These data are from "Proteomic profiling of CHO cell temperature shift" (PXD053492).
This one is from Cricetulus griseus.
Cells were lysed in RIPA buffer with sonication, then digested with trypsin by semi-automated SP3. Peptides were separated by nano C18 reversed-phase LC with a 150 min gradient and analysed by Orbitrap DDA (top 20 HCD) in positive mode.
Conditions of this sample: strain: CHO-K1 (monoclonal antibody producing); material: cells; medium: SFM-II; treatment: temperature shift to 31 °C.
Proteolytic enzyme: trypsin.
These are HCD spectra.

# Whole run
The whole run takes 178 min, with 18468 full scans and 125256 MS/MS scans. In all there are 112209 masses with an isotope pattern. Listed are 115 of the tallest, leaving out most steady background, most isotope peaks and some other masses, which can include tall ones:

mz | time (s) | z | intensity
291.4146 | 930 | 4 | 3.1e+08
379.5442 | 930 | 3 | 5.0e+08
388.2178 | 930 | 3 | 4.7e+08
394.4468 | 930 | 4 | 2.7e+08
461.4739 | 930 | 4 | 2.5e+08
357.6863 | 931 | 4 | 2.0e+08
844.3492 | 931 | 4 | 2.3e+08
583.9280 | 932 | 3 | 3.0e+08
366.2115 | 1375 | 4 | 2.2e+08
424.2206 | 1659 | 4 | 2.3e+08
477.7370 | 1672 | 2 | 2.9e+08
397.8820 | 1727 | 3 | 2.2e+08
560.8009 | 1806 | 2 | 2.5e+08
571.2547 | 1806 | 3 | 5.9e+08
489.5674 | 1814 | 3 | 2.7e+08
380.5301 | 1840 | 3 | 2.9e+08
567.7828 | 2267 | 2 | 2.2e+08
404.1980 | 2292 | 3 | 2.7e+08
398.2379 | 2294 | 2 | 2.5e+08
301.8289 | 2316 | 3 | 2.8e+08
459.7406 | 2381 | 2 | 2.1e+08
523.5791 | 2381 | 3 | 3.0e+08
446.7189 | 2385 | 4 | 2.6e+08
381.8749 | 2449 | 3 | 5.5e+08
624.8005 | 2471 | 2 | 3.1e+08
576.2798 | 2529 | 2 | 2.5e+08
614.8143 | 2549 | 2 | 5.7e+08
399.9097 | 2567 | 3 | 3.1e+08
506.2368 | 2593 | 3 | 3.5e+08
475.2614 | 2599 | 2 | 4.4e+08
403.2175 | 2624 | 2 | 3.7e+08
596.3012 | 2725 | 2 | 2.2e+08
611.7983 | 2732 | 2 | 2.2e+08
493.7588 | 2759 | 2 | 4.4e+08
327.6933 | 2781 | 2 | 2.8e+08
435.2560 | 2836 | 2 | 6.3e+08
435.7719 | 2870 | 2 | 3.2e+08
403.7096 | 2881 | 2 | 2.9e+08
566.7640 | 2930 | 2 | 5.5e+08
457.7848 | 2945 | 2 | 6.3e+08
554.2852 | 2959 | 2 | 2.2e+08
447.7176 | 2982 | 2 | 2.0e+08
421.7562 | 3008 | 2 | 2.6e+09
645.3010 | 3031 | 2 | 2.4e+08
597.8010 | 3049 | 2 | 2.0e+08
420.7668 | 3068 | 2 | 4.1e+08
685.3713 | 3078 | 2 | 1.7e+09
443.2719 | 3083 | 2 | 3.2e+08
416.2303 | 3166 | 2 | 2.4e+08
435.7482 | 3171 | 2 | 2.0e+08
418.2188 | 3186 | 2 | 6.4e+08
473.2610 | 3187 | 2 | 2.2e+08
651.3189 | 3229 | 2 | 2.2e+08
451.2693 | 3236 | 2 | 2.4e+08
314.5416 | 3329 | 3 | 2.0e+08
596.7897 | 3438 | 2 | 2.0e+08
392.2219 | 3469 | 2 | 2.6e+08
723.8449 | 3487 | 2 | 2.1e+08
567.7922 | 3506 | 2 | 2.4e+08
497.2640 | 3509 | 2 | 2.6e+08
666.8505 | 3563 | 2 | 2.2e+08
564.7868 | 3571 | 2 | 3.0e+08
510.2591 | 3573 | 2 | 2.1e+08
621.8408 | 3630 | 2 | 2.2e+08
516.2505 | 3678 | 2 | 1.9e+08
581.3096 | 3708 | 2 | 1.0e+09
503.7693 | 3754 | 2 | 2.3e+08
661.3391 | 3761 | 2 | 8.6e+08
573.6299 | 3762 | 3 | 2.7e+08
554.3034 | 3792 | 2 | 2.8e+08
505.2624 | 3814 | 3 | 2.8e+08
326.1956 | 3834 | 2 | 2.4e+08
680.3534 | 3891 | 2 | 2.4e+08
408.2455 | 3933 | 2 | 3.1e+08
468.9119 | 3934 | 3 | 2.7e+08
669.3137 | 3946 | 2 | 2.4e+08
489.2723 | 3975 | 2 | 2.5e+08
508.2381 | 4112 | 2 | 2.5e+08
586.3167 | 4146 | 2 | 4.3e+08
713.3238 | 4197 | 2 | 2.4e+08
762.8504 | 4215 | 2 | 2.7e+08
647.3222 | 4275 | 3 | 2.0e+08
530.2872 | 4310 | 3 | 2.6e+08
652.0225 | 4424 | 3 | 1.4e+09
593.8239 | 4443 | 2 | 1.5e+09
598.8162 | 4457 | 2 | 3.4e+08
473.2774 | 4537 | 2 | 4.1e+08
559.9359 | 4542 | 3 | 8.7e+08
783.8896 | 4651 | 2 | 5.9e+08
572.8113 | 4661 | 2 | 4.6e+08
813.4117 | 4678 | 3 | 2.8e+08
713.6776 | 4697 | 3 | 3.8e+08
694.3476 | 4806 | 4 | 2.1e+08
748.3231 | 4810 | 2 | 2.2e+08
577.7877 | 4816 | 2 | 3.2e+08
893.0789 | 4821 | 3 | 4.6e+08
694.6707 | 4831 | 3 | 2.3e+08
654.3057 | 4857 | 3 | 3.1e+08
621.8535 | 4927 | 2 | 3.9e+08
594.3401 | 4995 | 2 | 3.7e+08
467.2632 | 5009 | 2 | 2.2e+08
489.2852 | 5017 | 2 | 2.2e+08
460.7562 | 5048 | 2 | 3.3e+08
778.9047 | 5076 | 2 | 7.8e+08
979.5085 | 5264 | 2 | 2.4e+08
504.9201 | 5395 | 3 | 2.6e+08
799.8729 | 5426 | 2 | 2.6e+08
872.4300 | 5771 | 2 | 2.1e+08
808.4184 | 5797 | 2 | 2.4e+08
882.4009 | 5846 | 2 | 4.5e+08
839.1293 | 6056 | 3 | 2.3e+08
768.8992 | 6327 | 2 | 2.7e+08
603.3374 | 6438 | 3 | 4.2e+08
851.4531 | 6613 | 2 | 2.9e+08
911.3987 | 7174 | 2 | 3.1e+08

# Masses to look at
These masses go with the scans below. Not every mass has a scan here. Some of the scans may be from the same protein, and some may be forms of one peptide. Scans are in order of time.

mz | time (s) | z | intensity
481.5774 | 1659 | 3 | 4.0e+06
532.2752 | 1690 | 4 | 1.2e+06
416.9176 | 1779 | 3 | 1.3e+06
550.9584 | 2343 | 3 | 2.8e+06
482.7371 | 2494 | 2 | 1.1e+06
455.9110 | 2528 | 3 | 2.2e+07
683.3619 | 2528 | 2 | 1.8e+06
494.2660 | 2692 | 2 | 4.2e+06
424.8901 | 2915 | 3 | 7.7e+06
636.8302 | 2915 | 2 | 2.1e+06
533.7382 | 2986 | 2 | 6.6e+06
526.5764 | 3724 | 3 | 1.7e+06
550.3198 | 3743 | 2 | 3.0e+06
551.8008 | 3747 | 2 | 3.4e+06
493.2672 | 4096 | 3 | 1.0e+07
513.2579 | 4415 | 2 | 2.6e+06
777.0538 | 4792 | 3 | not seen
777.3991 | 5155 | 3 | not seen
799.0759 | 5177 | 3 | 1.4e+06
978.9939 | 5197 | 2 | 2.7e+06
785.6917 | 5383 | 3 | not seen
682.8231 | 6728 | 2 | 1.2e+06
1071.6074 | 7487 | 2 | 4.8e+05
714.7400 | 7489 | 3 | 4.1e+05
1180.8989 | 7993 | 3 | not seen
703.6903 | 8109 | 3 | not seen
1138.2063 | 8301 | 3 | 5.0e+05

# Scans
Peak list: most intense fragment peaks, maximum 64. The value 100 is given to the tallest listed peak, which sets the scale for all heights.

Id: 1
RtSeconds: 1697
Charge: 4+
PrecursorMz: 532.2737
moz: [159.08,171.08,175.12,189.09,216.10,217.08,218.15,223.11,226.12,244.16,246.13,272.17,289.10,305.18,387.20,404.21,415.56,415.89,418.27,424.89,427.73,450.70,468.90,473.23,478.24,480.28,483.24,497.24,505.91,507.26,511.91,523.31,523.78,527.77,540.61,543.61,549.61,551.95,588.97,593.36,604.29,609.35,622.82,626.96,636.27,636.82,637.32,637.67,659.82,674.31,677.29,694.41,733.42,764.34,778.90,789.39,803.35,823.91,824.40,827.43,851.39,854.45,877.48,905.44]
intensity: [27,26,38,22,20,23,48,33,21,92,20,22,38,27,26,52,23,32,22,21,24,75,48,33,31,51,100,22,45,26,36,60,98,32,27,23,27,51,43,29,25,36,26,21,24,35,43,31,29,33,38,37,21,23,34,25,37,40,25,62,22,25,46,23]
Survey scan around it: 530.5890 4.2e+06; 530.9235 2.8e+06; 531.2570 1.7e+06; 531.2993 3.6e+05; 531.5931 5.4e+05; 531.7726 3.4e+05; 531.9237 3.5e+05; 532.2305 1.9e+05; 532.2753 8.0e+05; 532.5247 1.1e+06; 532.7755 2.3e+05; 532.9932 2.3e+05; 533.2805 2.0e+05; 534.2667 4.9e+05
Suggested sequence: TDKQPPQRPSHC(+57.02)TIYVAK (confidence 99%)
Peaks accounted for:
- y2, 218.15
- y4, 480.28
- y5, 593.36
- y6, 694.41
- y7, 854.45
- y7^2+, 427.73
- y13^2+, 778.90
- y14^2+, 827.43
- y14^3+, 551.95
- b2, 217.08
- b4, 473.23
- b11^2+, 636.82
- b11^3+, 424.89
- b13^3+, 511.91
- b14^2+, 823.91
- b14^3+, 549.61
- b15^2+, 905.44
- a2, 189.09
- precursor-H2O^4+, 527.77

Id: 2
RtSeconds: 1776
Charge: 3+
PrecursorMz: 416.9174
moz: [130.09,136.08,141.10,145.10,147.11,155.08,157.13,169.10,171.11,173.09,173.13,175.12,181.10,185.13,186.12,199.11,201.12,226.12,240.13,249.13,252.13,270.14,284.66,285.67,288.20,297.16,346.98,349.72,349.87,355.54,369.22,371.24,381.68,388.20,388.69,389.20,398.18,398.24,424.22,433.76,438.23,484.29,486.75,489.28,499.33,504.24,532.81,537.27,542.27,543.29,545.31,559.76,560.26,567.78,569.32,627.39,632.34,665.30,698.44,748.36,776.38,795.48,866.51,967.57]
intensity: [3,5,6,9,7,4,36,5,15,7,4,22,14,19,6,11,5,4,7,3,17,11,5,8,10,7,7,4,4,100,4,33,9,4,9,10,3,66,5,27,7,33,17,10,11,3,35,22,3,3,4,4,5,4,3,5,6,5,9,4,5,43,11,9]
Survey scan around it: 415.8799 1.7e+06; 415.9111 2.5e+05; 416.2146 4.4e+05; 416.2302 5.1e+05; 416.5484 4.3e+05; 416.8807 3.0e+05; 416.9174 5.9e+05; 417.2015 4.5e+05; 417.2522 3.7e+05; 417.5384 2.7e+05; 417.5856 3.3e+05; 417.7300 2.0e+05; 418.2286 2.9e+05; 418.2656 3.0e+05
Suggested sequence: LAPTAPAQKPVR (confidence 99%)
Peaks accounted for:
- y1, 175.12
- y3, 371.24
- y3^2+, 186.12
- y4, 499.33
- y5, 627.39
- y6, 698.44
- y6^2+, 349.72
- y7, 795.48
- y7^2+, 398.24
- y8, 866.51
- y8^2+, 433.76
- y9, 967.57
- y9^2+, 484.29
- y10^2+, 532.81
- y10^3+, 355.54
- b2, 185.13
- a2, 157.13
- int(AP-CO), 141.10
- int(TA-CO), 145.10
- int(TA-H2O), 155.08
- int(AP), 169.10
- int(PT-CO), 171.11
- int(TA), 173.09
- int(PT-H2O), 181.10
- int(PT), 199.11
- int(APA), 240.13
- int(APT-H2O), 252.13
- int(APT), 270.14
- int(PAQ), 297.16
- int(PTAPA), 438.23

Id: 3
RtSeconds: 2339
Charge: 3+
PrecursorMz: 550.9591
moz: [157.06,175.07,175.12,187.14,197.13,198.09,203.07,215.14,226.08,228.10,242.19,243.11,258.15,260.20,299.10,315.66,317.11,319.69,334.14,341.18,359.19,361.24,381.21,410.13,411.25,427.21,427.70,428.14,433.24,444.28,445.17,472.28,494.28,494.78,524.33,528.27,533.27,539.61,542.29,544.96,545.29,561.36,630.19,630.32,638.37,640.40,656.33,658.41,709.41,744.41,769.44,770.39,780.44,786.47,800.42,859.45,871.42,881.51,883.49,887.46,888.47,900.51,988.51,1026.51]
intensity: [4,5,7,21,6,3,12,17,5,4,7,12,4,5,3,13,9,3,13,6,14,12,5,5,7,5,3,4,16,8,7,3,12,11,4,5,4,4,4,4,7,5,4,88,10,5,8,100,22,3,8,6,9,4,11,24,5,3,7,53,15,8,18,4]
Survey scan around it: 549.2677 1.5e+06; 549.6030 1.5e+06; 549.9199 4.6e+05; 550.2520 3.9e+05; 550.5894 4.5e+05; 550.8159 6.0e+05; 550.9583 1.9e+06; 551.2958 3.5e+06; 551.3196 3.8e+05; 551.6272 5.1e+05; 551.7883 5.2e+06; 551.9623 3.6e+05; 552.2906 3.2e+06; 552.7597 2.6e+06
Suggested sequence: ERELQNTAANLHVR (confidence 90%)
Peaks accounted for:
- y1, 175.12
- y3, 411.25
- y4, 524.33
- y5, 638.37
- y5^2+, 319.69
- y6, 709.41
- y7, 780.44
- y8, 881.51
- b4, 528.27
- b5, 656.33
- b6, 770.39
- b7, 871.42
- b7-H2O^2+, 427.21
- b7-NH3^2+, 427.70
- precursor-H2O^3+, 544.96
- precursor-NH3^3+, 545.29

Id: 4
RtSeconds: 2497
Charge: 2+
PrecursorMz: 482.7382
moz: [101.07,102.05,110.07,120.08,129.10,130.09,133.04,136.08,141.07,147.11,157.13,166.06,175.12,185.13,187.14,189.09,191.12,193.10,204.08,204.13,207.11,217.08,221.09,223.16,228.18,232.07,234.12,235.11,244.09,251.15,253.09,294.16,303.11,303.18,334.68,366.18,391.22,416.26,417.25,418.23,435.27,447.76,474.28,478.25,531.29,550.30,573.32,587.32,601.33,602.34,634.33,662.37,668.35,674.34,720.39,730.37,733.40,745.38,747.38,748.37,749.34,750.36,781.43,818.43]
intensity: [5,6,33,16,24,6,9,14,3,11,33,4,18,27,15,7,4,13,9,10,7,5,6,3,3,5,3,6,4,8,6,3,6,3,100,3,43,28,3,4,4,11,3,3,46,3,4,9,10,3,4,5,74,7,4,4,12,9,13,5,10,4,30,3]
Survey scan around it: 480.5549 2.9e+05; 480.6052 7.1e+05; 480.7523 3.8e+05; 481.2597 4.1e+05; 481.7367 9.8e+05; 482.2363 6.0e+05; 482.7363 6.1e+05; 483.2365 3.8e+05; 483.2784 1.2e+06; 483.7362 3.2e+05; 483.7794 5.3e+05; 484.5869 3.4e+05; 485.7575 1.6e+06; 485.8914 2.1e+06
Suggested sequence: C(+57.02)AAALMATR (confidence 90%)
Peaks accounted for:
- y1, 175.12
- y4, 478.25
- y6, 662.37
- y7, 733.40
- b2, 232.07
- b3, 303.11
- y5-H2O, 573.32
- a1, 133.04
- a2, 204.08

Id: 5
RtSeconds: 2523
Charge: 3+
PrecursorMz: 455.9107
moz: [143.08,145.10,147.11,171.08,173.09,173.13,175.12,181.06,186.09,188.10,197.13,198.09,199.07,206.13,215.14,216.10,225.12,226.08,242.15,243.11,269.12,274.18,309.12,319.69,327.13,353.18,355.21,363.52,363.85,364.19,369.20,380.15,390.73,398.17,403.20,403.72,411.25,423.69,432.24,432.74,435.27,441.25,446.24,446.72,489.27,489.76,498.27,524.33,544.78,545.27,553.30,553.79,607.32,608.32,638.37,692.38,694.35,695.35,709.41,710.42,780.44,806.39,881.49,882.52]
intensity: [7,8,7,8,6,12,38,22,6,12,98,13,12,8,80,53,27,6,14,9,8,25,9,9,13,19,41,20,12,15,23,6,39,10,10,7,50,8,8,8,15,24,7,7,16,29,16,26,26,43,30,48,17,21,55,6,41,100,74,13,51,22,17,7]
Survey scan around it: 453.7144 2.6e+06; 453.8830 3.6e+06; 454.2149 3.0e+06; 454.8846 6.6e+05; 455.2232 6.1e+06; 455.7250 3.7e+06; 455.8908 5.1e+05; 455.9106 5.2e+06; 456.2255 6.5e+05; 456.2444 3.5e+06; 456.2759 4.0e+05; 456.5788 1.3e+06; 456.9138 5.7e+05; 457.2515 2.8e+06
Compared with scan 3, the neutral mass is about 285.15 Da lighter. The peaks in common include scan 3's y1, y3, y4, y5, y5^2+, y6 and y7.
Suggested sequence: ELQNTAANLHVR (confidence 99%)
Peaks accounted for:
- y1, 175.12
- y2, 274.18
- y3, 411.25
- y3^2+, 206.13
- y4, 524.33
- y5, 638.37
- y5^2+, 319.69
- y6, 709.41
- y6^2+, 355.21
- y7, 780.44
- y7^2+, 390.73
- y8, 881.49
- y8^2+, 441.25
- y9^2+, 498.27
- y6-NH3, 692.38
- y8-H2O^2+, 432.24
- y9-H2O^2+, 489.27
- y9-NH3^2+, 489.76
- y10-H2O^2+, 553.30
- y10-NH3^2+, 553.79
- b2-H2O, 225.12
- b3-H2O, 353.18
- a2, 215.14
- int(AA), 143.08
- int(TA-CO), 145.10
- int(TA), 173.09
- int(AN), 186.09
- int(NT-CO), 188.10
- int(NT-H2O), 198.09
- int(NT), 216.10
- int(LQ), 242.15
- int(QN), 243.11
- y8-H2O^2+ isotope, 432.74

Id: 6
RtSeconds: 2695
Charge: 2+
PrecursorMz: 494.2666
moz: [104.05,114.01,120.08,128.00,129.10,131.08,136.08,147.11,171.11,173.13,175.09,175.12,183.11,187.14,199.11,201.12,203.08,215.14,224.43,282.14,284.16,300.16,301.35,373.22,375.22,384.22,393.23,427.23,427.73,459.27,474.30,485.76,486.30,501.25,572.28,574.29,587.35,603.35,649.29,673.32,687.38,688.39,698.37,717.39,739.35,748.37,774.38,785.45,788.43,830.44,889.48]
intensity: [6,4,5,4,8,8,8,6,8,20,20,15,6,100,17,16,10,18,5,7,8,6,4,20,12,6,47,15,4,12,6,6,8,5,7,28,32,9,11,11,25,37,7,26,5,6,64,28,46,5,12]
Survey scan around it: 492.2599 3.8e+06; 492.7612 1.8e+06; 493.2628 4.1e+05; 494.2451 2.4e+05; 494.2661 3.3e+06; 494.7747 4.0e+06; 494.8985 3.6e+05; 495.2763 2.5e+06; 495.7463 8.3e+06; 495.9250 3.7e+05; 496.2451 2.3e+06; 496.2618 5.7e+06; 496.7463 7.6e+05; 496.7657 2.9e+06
Suggested sequence: MAPTTIPTR (confidence 99%)
Peaks accounted for:
- y1, 175.12
- y3, 373.22
- y4, 486.30
- y5, 587.35
- y6, 688.39
- y7, 785.45
- y7^2+, 393.23
- b2, 203.08
- y7-H2O^2+, 384.22
- a2, 175.09
- precursor-NH3^2+, 485.76
- int(PTT-H2O), 282.14
- int(PTT), 300.16
- M immonium, 104.05

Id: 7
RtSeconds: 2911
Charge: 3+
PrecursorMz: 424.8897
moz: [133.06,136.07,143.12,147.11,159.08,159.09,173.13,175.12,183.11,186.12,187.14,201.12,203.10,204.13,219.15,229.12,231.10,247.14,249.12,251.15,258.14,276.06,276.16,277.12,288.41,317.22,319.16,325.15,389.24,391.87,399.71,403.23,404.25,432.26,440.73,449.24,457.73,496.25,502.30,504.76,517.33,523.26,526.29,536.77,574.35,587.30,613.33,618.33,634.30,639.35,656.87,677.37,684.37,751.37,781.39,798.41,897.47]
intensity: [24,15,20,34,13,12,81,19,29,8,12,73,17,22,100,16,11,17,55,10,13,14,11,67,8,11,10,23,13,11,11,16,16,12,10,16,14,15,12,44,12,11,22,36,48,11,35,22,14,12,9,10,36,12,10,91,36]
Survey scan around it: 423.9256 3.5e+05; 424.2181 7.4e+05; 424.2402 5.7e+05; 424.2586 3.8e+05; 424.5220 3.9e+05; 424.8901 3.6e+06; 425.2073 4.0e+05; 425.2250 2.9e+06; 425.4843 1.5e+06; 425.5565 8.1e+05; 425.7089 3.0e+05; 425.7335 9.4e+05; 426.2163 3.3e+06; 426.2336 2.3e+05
Suggested sequence: VFEVNASHLEK (confidence 99%)
Peaks accounted for:
- y1, 147.11
- y2, 276.16
- y3, 389.24
- y4, 526.29
- y5, 613.33
- y6, 684.37
- y7, 798.41
- y7^2+, 399.71
- y8, 897.47
- y8^2+, 449.24
- y10^2+, 587.30
- y10^3+, 391.87
- b2, 247.14
- y2-H2O, 258.14
- y7-NH3, 781.39
- y8-NH3^2+, 440.73
- y9-H2O^2+, 504.76
- a2, 219.15

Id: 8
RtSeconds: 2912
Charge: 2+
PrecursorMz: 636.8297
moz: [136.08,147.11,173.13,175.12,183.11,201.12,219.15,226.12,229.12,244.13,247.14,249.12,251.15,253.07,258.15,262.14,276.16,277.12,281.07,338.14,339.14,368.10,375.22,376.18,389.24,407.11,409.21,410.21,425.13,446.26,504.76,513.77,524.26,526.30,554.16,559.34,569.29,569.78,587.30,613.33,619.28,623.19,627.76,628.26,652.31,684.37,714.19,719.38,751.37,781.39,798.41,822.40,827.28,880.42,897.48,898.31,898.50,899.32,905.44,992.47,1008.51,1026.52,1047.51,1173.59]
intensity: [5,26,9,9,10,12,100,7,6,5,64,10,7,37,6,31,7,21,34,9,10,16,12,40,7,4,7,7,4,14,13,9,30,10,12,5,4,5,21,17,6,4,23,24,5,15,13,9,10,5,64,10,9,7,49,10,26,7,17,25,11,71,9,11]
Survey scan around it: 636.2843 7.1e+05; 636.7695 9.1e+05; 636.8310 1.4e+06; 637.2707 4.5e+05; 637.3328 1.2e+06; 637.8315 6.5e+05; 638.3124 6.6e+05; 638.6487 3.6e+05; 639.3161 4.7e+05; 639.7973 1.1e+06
The same neutral mass as scan 7, in a different charge state and at about the same time. Recurring here: that scan's y2, y3, y4, y5, y6, y7, y8 and y10^2+.
Suggested sequence: VFEVNASHLEK (confidence 99%)
Peaks accounted for:
- y1, 147.11
- y2, 276.16
- y3, 389.24
- y4, 526.30
- y5, 613.33
- y6, 684.37
- y7, 798.41
- y8, 897.48
- y9, 1026.52
- y9^2+, 513.77
- y10, 1173.59
- y10^2+, 587.30
- b2, 247.14
- b3, 376.18
- y2-H2O, 258.15
- y7-NH3, 781.39
- y9-H2O, 1008.51
- y9-H2O^2+, 504.76
- a2, 219.15
- int(EV-CO), 201.12
- int(EV), 229.12
- int(FE-CO), 249.12
- int(HL), 251.15
- int(FE), 277.12

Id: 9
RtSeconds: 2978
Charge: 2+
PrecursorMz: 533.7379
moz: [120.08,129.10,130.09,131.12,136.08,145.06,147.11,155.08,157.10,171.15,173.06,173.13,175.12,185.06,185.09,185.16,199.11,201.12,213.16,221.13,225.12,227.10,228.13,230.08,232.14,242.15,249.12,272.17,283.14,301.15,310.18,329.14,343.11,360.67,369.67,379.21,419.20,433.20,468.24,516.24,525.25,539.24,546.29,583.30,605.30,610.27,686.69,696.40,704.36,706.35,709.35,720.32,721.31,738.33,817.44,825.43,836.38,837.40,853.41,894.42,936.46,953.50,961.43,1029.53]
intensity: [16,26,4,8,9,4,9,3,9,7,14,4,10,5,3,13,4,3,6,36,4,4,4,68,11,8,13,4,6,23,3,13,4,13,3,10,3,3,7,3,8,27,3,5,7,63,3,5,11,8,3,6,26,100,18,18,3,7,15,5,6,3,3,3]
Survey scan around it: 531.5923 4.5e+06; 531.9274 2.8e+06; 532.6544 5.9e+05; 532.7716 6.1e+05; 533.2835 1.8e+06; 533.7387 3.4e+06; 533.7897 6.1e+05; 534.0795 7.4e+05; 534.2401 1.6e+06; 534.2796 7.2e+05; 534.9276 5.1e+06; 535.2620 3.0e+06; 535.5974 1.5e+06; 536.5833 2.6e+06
Suggested sequence: DGGVQAC(+57.02)FGR (confidence 99%)
Peaks accounted for:
- y1, 175.12
- y2, 232.14
- y3, 379.21
- y4, 539.24
- y5, 610.27
- y6, 738.33
- y6^2+, 369.67
- y7, 837.40
- y7^2+, 419.20
- y8, 894.42
- b2, 173.06
- b3, 230.08
- b4, 329.14
- y6-NH3, 721.31
- a2, 145.06
- a4, 301.15
- int(GV-CO), 129.10
- int(GV), 157.10
- int(VQ), 228.13
- F immonium, 120.08

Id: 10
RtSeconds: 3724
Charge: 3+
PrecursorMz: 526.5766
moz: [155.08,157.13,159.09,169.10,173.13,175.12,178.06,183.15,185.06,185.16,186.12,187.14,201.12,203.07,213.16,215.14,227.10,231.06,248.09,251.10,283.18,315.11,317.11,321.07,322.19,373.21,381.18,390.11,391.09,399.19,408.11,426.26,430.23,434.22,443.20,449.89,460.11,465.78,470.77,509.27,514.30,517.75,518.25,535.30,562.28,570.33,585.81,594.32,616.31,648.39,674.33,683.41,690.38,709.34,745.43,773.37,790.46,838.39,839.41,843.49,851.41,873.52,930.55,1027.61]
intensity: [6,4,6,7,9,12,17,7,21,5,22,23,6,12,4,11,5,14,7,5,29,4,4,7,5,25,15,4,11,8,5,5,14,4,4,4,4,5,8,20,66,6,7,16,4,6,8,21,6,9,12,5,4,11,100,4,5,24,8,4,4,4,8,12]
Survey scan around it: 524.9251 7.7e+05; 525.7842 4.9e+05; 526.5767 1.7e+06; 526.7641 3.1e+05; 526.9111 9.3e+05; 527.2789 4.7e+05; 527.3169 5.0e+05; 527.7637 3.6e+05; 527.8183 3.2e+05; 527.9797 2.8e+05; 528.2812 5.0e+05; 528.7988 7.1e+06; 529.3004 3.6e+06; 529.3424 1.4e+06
Suggested sequence: DDC(+57.02)C(+57.02)PGKPLNVFR (confidence 99%)
Peaks accounted for:
- y1, 175.12
- y2, 322.19
- y4, 535.30
- y5, 648.39
- y6, 745.43
- y7, 873.52
- y8, 930.55
- y8^2+, 465.78
- y9, 1027.61
- y9^2+, 514.30
- y10^2+, 594.32
- y11^2+, 674.33
- y11^3+, 449.89
- b2, 231.06
- b3, 391.09
- y10-NH3^2+, 585.81
- a2, 203.07
- int(PG), 155.08
- int(GK), 186.12
- int(PGK), 283.18
- int(C(+57.02)PG), 315.11
- int(C(+57.02)C(+57.02)), 321.07
- int(C(+57.02)PGK), 443.20

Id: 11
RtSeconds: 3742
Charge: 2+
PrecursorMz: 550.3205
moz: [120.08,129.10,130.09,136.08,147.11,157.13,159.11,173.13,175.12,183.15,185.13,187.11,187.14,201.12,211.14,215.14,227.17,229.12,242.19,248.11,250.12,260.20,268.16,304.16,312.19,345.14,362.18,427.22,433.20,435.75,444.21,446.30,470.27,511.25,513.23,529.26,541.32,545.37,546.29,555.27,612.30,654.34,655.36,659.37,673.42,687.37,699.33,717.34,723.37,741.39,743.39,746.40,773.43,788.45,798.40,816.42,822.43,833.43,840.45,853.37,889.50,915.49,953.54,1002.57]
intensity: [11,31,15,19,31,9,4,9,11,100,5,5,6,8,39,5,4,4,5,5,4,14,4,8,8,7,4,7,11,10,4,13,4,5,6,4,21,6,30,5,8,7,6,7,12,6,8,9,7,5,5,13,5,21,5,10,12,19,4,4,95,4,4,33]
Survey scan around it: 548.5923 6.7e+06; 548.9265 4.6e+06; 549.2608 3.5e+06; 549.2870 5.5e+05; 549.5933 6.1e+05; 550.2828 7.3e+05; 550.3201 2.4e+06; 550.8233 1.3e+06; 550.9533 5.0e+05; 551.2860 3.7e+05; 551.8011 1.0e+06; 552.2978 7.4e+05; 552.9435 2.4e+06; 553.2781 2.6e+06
Suggested sequence: PLTDQVSVIK (confidence 99%)
Peaks accounted for:
- y1, 147.11
- y2, 260.20
- y4, 446.30
- y5, 545.37
- y6, 673.42
- y7, 788.45
- y8, 889.50
- y9, 1002.57
- b2, 211.14
- b3, 312.19
- b4, 427.22
- b5, 555.27
- b6, 654.34
- b7, 741.39
- b8, 840.45
- b9, 953.54
- y1-H2O, 129.10
- y1-NH3, 130.09
- y2-H2O, 242.19
- b7-H2O, 723.37
- b8-H2O, 822.43
- a2, 183.15
- precursor-H2O^2+, 541.32
- int(VS-CO), 159.11
- int(VS), 187.11
- int(LT-CO), 187.14
- int(LT), 215.14
- int(TDQ), 345.14
- int(TDQV), 444.21

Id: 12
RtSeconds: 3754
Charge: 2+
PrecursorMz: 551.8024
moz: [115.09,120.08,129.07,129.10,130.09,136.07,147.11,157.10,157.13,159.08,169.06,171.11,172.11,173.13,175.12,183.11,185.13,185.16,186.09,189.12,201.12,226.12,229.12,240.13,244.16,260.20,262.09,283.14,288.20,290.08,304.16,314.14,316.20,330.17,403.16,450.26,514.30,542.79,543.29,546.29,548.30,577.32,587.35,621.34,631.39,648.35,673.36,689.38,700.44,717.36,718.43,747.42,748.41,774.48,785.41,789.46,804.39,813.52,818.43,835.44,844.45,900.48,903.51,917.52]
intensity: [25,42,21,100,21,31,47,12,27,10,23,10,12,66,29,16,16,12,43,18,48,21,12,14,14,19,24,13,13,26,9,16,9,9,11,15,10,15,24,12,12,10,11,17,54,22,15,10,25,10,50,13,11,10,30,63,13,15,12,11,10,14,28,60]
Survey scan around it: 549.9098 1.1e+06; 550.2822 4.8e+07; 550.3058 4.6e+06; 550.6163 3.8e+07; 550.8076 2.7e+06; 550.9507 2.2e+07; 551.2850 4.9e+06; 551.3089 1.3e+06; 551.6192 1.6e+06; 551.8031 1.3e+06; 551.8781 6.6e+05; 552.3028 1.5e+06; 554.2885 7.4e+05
Suggested sequence: GQQASPFVLR (confidence 99%)
Peaks accounted for:
- y1, 175.12
- y2, 288.20
- y5, 631.39
- y5^2+, 316.20
- y6, 718.43
- y7, 789.46
- y8, 917.52
- b2, 186.09
- b3, 314.14
- y8-NH3, 900.48
- y8-H2O^2+, 450.26
- b2-NH3, 169.06
- precursor-NH3^2+, 543.29
- F immonium, 120.08

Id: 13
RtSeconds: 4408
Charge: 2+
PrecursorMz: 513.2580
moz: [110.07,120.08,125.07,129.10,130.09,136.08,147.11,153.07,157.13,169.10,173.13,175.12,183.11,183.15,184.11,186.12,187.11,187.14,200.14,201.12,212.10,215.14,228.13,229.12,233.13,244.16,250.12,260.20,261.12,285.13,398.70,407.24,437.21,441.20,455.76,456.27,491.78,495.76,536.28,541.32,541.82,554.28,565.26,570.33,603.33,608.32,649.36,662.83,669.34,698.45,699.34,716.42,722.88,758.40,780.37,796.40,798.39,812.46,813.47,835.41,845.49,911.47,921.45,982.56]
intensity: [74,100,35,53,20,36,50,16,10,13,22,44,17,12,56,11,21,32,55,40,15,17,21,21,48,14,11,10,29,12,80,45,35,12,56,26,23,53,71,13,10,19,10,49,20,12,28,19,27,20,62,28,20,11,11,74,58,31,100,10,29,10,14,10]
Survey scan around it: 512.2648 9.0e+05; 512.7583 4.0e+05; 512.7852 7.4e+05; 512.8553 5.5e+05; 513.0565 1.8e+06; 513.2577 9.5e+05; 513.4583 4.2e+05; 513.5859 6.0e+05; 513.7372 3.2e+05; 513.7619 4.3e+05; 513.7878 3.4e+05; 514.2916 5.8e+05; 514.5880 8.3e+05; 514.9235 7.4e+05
Suggested sequence: NLESYIMR (confidence 85%)
Peaks accounted for:
- y1, 175.12
- y5, 669.34
- y6, 798.39
- y7, 911.47
- b2, 228.13
- y6-H2O, 780.37
- a2, 200.14
- Y immonium, 136.08
Apparently also in the isolation window: IDPYVFDR (2+, m/z 512.76): b2 229.12, y3 437.21, y4 536.28, y5 699.34, y6 796.40

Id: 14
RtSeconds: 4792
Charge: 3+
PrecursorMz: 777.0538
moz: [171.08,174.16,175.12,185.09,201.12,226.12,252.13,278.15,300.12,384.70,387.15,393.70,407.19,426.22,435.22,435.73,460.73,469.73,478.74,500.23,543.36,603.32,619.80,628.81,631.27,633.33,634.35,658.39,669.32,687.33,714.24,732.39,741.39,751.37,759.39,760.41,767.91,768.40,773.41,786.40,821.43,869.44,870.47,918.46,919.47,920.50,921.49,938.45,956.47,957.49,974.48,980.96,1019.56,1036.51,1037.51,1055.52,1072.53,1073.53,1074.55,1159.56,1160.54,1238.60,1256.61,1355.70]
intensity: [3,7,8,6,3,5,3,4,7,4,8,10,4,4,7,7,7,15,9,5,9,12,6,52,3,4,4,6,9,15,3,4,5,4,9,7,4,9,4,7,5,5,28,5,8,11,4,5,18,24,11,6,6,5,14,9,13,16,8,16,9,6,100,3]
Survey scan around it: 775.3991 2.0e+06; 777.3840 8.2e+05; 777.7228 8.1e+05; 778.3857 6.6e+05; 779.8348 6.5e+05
Suggested sequence: EDKGTGVVTSVPSDSPDDLAALR (confidence 99%)
Peaks accounted for:
- y1, 175.12
- y5, 543.36
- y6, 658.39
- y7, 773.41
- y8, 870.47
- y8^2+, 435.73
- y9, 957.49
- y10, 1072.53
- y11, 1159.56
- y12, 1256.61
- y12^2+, 628.81
- b7, 687.33
- b8, 786.40
- b8^2+, 393.70
- b10, 974.48
- b11, 1073.53
- y12-H2O, 1238.60
- y12-H2O^2+, 619.80
- b7-H2O, 669.32
- b8-H2O, 768.40
- b8-H2O^2+, 384.70
- b9-H2O, 869.44
- b9-H2O^2+, 435.22
- b10-H2O, 956.47
- b10-H2O^2+, 478.74
- b11-H2O, 1055.52
- int(PS), 185.09
- int(VT), 201.12
- int(PSD), 300.12
- int(PSDS), 387.15

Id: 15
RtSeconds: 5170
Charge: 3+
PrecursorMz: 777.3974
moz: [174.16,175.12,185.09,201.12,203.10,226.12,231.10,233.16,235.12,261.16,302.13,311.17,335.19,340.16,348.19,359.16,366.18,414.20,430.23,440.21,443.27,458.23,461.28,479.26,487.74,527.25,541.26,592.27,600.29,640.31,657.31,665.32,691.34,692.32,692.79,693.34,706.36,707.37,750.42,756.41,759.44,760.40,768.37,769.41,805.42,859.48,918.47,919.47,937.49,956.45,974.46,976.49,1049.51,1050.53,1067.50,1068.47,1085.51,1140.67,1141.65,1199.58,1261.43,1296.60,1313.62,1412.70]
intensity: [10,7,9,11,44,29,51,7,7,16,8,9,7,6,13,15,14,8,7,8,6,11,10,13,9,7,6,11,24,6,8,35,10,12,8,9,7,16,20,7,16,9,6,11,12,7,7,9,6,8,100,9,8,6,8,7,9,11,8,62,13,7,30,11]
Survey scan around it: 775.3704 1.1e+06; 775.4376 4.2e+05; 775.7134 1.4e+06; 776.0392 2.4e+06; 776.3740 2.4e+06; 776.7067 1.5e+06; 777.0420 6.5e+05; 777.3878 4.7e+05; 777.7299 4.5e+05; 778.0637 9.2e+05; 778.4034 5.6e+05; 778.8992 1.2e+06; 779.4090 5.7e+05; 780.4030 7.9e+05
Suggested sequence: TEAGVSIFLVNPQPSNGHFSTK (confidence 90%)
Peaks accounted for:
- y3, 335.19
- y9, 974.46
- y9^2+, 487.74
- y11, 1199.58
- y11^2+, 600.29
- y12, 1313.62
- y12^2+, 657.31
- y13, 1412.70
- y20^2+, 1050.53
- b2, 231.10
- b3, 302.13
- b4, 359.16
- b5, 458.23
- b8, 805.42
- y9-H2O, 956.45
- y10-NH3, 1085.51
- y12-NH3, 1296.60
- b5-H2O, 440.21
- b6-H2O, 527.25
- a2, 203.10
- a5, 430.23
- int(PS), 185.09
- int(SI), 201.12
- int(PQ), 226.12
- int(IF-CO), 233.16
- int(IF), 261.16
- int(VNP), 311.17
- int(NPQ), 340.16
- int(SIF), 348.19
- int(SIFL), 461.28

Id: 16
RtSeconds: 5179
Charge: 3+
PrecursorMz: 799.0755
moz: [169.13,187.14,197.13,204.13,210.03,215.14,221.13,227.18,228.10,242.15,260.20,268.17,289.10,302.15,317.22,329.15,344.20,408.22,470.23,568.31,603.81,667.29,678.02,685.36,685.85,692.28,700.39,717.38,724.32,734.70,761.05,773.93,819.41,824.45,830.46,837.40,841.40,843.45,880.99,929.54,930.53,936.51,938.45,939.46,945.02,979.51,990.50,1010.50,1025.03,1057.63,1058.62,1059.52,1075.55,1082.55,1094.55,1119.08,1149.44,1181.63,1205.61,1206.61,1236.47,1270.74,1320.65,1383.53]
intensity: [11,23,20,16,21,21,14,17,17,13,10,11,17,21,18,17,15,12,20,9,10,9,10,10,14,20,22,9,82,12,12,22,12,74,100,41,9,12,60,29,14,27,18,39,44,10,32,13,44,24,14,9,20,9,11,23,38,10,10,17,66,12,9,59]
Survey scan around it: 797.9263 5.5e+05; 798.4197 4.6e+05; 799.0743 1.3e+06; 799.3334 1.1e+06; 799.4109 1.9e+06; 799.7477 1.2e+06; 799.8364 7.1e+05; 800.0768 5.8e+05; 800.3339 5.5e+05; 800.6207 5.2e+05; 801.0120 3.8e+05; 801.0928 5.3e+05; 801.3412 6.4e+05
Suggested sequence: ASSTC(+57.02)QLTFENVKVPETSVLGK (confidence 99%)
Peaks accounted for:
- y2, 204.13
- y3, 317.22
- y8, 830.46
- y10, 1057.63
- y12, 1270.74
- y13^2+, 700.39
- y14^2+, 773.93
- y15^2+, 824.45
- y16^2+, 880.99
- y17^2+, 945.02
- y18^2+, 1025.03
- y19^2+, 1075.55
- y20^2+, 1119.08
- y17-NH3^2+, 936.51
- b3-H2O, 228.10
- b4-H2O, 329.15

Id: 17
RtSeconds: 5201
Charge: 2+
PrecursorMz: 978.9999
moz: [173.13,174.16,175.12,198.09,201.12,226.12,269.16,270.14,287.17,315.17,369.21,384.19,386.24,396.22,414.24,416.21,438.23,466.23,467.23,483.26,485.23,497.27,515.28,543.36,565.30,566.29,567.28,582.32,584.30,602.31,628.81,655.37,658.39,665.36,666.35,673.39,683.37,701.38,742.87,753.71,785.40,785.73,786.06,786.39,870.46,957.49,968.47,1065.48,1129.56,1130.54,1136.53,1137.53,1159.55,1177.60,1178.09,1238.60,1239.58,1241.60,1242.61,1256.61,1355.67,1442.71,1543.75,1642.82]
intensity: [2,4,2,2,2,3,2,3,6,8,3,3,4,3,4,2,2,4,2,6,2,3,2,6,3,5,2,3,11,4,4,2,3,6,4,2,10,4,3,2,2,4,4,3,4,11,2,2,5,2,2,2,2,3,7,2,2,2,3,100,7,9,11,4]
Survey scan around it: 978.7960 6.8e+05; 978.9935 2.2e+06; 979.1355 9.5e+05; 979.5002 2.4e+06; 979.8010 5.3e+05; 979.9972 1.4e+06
Compared with scan 14, this peptide measures about 372.15 Da lighter. Recurring here: that scan's y1, y5, y6, y8, y9, y11, y12 and y12^2+. Shifted by that mass: scan 14's b8 to 414.24 (b5 here), b10 to 602.31 (b7 here), b11 to 701.38 (b8 here).
Suggested sequence: GTGVVTSVPSDSPDDLAALR (confidence 90%)
Peaks accounted for:
- y1, 175.12
- y5, 543.36
- y6, 658.39
- y8, 870.46
- y9, 957.49
- y11, 1159.55
- y12, 1256.61
- y12^2+, 628.81
- y13, 1355.67
- y14, 1442.71
- y15, 1543.75
- y16, 1642.82
- b4, 315.17
- b5, 414.24
- b6, 515.28
- b7, 602.31
- b8, 701.38
- y12-H2O, 1238.60
- y12-NH3, 1239.58
- b3-H2O, 198.09
- b5-H2O, 396.22
- b6-H2O, 497.27
- b7-H2O, 584.30
- b8-H2O, 683.37
- a4, 287.17
- a5, 386.24
- a8, 673.39
- int(VT-CO), 173.13
- int(VT), 201.12

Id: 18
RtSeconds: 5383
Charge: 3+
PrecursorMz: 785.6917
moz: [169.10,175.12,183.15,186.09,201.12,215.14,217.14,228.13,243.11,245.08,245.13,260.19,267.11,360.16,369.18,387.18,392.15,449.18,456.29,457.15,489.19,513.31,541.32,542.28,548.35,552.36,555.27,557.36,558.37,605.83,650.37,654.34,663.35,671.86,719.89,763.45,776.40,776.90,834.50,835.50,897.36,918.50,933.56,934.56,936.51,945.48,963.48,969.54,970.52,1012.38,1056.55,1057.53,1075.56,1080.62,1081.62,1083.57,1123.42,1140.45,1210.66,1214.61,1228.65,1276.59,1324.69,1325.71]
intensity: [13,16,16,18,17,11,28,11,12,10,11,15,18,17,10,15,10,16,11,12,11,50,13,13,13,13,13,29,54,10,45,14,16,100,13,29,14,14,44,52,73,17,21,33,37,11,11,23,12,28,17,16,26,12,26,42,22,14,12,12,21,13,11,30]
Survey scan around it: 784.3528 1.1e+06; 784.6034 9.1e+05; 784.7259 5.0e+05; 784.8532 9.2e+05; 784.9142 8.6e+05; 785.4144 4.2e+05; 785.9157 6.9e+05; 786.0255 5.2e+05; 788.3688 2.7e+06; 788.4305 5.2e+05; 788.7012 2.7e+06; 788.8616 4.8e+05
Suggested sequence: ILAHLTGTEFMQDPDEDYMK isolated at M+1 (confidence 90%)
Peaks accounted for:
- y7, 897.36
- y7^2+, 449.18
- y8, 1012.38
- y9, 1140.45
- b5, 548.35
- b9, 936.51
- b10, 1083.57
- b10^2+, 542.28
- b11, 1214.61
- y6-NH3^2+, 392.15
- y9-NH3, 1123.42
- b9-H2O, 918.50
- int(DPDE), 457.15

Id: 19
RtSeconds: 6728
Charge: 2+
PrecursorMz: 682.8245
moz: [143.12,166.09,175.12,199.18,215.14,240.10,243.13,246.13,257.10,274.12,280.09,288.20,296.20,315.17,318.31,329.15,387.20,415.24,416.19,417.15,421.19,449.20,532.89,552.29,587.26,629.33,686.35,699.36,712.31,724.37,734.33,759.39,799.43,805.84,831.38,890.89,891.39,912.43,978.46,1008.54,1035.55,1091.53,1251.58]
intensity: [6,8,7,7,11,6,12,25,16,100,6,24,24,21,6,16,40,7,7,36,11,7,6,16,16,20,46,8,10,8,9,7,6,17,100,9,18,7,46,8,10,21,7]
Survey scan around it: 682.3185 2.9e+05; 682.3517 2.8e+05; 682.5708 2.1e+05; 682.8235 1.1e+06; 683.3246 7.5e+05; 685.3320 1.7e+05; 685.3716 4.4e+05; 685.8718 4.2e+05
Suggested sequence: IC(+57.02)LFPFGLHC(+57.02)T (confidence 99%)
Peaks accounted for:
- y2, 280.09
- y3, 417.15
- y5, 587.26
- y6, 734.33
- y7, 831.38
- y7^2+, 416.19
- y8, 978.46
- y9, 1091.53
- y10, 1251.58
- b2, 274.12
- b3, 387.20
- a2, 246.13
- int(C(+57.02)LF), 421.19

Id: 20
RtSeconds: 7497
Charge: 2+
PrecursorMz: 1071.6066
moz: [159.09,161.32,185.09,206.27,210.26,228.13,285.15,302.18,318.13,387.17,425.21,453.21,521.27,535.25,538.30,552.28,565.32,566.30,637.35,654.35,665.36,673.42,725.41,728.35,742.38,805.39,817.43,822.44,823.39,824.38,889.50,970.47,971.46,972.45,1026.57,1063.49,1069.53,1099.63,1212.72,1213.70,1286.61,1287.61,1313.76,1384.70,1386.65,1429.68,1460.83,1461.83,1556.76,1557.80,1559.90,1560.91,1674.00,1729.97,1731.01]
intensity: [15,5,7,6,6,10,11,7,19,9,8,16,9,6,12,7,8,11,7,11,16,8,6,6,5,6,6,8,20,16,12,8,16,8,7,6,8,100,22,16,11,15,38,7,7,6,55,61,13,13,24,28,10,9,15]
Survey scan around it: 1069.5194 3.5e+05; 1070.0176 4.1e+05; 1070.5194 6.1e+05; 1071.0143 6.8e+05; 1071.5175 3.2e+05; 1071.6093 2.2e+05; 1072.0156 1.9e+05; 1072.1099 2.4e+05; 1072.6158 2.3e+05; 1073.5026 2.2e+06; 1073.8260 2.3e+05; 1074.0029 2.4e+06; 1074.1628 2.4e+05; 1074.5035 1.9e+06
Suggested sequence: LNGQGLVFTLPLTDQVSVIK (confidence 90%)
Peaks accounted for:
- y6, 673.42
- y8, 889.50
- y10, 1099.63
- y11, 1212.72
- y12, 1313.76
- y13, 1460.83
- y14, 1559.90
- b2, 228.13
- b3, 285.15
- b5-NH3, 453.21
- b6-NH3, 566.30
- b7-NH3, 665.36
- int(PLTDQV), 654.35
- y13 isotope, 1461.83
- y14 isotope, 1560.91

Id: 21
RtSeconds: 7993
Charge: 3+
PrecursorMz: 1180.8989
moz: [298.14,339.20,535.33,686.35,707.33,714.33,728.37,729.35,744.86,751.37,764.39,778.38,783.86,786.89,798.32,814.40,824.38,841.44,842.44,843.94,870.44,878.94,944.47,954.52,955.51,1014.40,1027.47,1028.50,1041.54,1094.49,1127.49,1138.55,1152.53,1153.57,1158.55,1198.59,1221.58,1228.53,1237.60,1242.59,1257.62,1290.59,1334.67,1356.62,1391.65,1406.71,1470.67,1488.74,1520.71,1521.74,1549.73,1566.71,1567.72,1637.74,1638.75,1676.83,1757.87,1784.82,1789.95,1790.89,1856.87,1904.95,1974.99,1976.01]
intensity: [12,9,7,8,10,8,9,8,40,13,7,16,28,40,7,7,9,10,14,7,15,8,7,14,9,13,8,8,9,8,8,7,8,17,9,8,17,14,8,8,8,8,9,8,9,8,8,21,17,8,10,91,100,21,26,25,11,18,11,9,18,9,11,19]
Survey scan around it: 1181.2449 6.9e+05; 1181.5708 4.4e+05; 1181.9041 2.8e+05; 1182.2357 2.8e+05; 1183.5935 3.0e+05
Suggested sequence: KSSQPEALLSMTNNALAFAPLQTLTDEEMMMK (confidence 90%)
Peaks accounted for:
- y6, 798.32
- y8, 1014.40
- y9, 1127.49
- y10, 1228.53
- y13, 1566.71
- y13^2+, 783.86
- y14, 1637.74
- y15, 1784.82
- b7, 728.37
- b8, 841.44
- b9, 954.52
- b10, 1041.54
- b14^2+, 751.37
- b15^2+, 786.89
- b17^2+, 878.94
- b19, 1974.99
- b15-NH3^2+, 778.38
- b17-NH3^2+, 870.44
- int(PEA), 298.14
- int(PLQ), 339.20
- y13 isotope, 1567.72
- y14 isotope, 1638.75
- b19 isotope, 1976.01

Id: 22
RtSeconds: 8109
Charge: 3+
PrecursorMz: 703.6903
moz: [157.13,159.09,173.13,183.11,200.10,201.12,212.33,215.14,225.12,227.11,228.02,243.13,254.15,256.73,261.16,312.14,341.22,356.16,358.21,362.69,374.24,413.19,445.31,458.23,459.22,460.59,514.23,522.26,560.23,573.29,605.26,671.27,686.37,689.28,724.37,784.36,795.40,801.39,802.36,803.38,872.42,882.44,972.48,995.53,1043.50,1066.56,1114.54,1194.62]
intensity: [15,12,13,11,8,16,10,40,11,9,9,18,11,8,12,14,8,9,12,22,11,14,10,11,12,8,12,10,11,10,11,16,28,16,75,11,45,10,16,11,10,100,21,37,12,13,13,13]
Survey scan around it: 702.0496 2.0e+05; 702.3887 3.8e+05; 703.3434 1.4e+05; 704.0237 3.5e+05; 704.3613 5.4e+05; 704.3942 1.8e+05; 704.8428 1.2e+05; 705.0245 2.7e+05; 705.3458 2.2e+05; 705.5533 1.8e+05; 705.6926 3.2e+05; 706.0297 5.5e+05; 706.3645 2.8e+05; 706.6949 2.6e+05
Suggested sequence: ELMGEEILGAALSAPLTCYK (confidence 99%)
Peaks accounted for:
- y3, 413.19
- y4, 514.23
- y6, 724.37
- y6^2+, 362.69
- y7, 795.40
- y8, 882.44
- y9, 995.53
- y10, 1066.56
- y12, 1194.62
- b2, 243.13
- b5, 560.23
- b6, 689.28
- b7, 802.36
- b9, 972.48
- b10, 1043.50
- b11, 1114.54
- b2-H2O, 225.12
- b3-H2O, 356.16
- b6-H2O, 671.27
- b7-H2O, 784.36
- a2, 215.14
- int(LS-CO), 173.13
- int(LS-H2O), 183.11
- int(GAA), 200.10
- int(LS), 201.12

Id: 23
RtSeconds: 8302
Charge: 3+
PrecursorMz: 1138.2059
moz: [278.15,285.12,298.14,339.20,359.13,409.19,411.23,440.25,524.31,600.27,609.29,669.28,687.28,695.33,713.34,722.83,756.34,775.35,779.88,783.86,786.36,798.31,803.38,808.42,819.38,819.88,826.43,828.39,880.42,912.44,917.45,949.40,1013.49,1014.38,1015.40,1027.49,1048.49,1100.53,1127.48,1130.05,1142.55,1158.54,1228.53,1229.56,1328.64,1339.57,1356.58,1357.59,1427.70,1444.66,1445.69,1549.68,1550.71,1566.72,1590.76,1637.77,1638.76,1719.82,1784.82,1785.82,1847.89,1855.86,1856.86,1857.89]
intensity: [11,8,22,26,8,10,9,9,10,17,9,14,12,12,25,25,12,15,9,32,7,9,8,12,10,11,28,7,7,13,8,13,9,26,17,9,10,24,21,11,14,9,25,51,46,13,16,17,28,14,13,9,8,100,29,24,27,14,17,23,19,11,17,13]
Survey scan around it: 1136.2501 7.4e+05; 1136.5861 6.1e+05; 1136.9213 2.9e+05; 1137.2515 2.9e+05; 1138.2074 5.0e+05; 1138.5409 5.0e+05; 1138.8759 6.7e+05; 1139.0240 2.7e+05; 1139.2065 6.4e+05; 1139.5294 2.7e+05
Relative to scan 21, this peptide measures about 128.08 Da lighter. Shared peaks include scan 21's y6, y8, y9, y10, y13, y13^2+, y14 and y15. Moved by the same mass: that scan's b9 to 826.43 (b8 here).
Suggested sequence: SSQPEALLSMTNNALAFAPLQTLTDEEMMMK (confidence 99%)
Peaks accounted for:
- y2, 278.15
- y3, 409.19
- y5, 669.28
- y6, 798.31
- y8, 1014.38
- y9, 1127.48
- y10, 1228.53
- y11, 1356.58
- y13, 1566.72
- y13^2+, 783.86
- y14, 1637.77
- y14^2+, 819.38
- y15, 1784.82
- y16, 1855.86
- b6, 600.27
- b7, 713.34
- b8, 826.43
- b14, 1444.66
- y11-NH3, 1339.57
- y13-NH3, 1549.68
- y13-NH3^2+, 775.35
- b3-H2O, 285.12
- b7-H2O, 695.33
- b8-H2O, 808.42
- b10-NH3, 1027.49
- int(PEA), 298.14
- int(PLQ), 339.20
- int(PLQT), 440.25
- int(PEALL), 524.31
- y14^2+ isotope, 819.88
- y11 isotope, 1357.59
- y14 isotope, 1638.76
- y15 isotope, 1785.82
- y16 isotope, 1856.86

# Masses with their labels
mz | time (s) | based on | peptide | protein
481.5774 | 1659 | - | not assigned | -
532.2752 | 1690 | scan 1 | TDKQPPQRPSHC(+57.02)TIYVAK | Lars1
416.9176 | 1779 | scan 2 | LAPTAPAQKPVR | Kinesin-like protein KIFC1 (Q60443)
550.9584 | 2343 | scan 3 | ERELQNTAANLHVR | Scamp2
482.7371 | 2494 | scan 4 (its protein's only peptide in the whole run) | C(+57.02)AAALMATR | Lrrc41 (rests on one peptide)
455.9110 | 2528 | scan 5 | ELQNTAANLHVR | Scamp2
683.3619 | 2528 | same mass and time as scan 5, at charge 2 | ELQNTAANLHVR | Scamp2
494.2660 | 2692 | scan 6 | MAPTTIPTR | Drebrin (A0A061IAS8)
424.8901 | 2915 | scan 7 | VFEVNASHLEK | Lars1
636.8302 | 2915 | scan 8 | VFEVNASHLEK | Lars1
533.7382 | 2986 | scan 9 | DGGVQAC(+57.02)FGR | GNAI3
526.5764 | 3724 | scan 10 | DDC(+57.02)C(+57.02)PGKPLNVFR | Lars1
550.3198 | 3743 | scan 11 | PLTDQVSVIK | Sf3a1
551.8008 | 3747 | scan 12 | GQQASPFVLR | Med18
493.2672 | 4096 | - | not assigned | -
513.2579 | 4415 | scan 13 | NLESYIMR | Syne2
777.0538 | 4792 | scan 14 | EDKGTGVVTSVPSDSPDDLAALR | Lars1
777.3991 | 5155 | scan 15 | TEAGVSIFLVNPQPSNGHFSTK | Lars1
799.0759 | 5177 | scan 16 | ASSTC(+57.02)QLTFENVKVPETSVLGK | Acadsb
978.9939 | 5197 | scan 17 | GTGVVTSVPSDSPDDLAALR | Lars1
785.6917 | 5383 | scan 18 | ILAHLTGTEFMQDPDEDYMK isolated at M+1 | Drebrin (A0A061IAS8)
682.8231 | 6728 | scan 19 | IC(+57.02)LFPFGLHC(+57.02)T | Lars1
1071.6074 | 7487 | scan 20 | LNGQGLVFTLPLTDQVSVIK | Sf3a1
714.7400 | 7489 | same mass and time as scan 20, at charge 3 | LNGQGLVFTLPLTDQVSVIK | Sf3a1
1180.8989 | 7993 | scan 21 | KSSQPEALLSMTNNALAFAPLQTLTDEEMMMK | Acadsb
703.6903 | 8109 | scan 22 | ELMGEEILGAALSAPLTCYK | Lars1
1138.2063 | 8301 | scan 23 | SSQPEALLSMTNNALAFAPLQTLTDEEMMMK | Acadsb

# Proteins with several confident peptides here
- Scans 1, 7, 8, 10, 14, 15, 17, 19 and 22: 8 peptides of Leucine--tRNA ligase, cytoplasmic (Lars1, A0A9J7JD54). These scans cover residues 29-39, 85-95, 353-372, 384-406, 927-944 and 1052-1086 of its 1178 residues.
- Scans 3 and 5: 2 peptides of Secretory carrier-associated membrane protein (Scamp2, A0A061I9E0). These scans cover residues 103-116 of its 329 residues.
- Scans 6 and 18: 2 peptides of Drebrin (H671_3g8828, A0A061IAS8). These scans cover residues 185-204 and 770-778 of its 1102 residues.
- Scans 11 and 20: 2 peptides of Splicing factor 3A subunit 1 (Sf3a1, G3I142). These scans cover residues 722-741 of its 793 residues.
- Scans 16, 21 and 23: 3 peptides of Short/branched chain specific acyl-CoA dehydrogenase, mitochondrial (Acadsb, A0A061IBC7). These scans cover residues 34-65 and 257-278 of its 432 residues.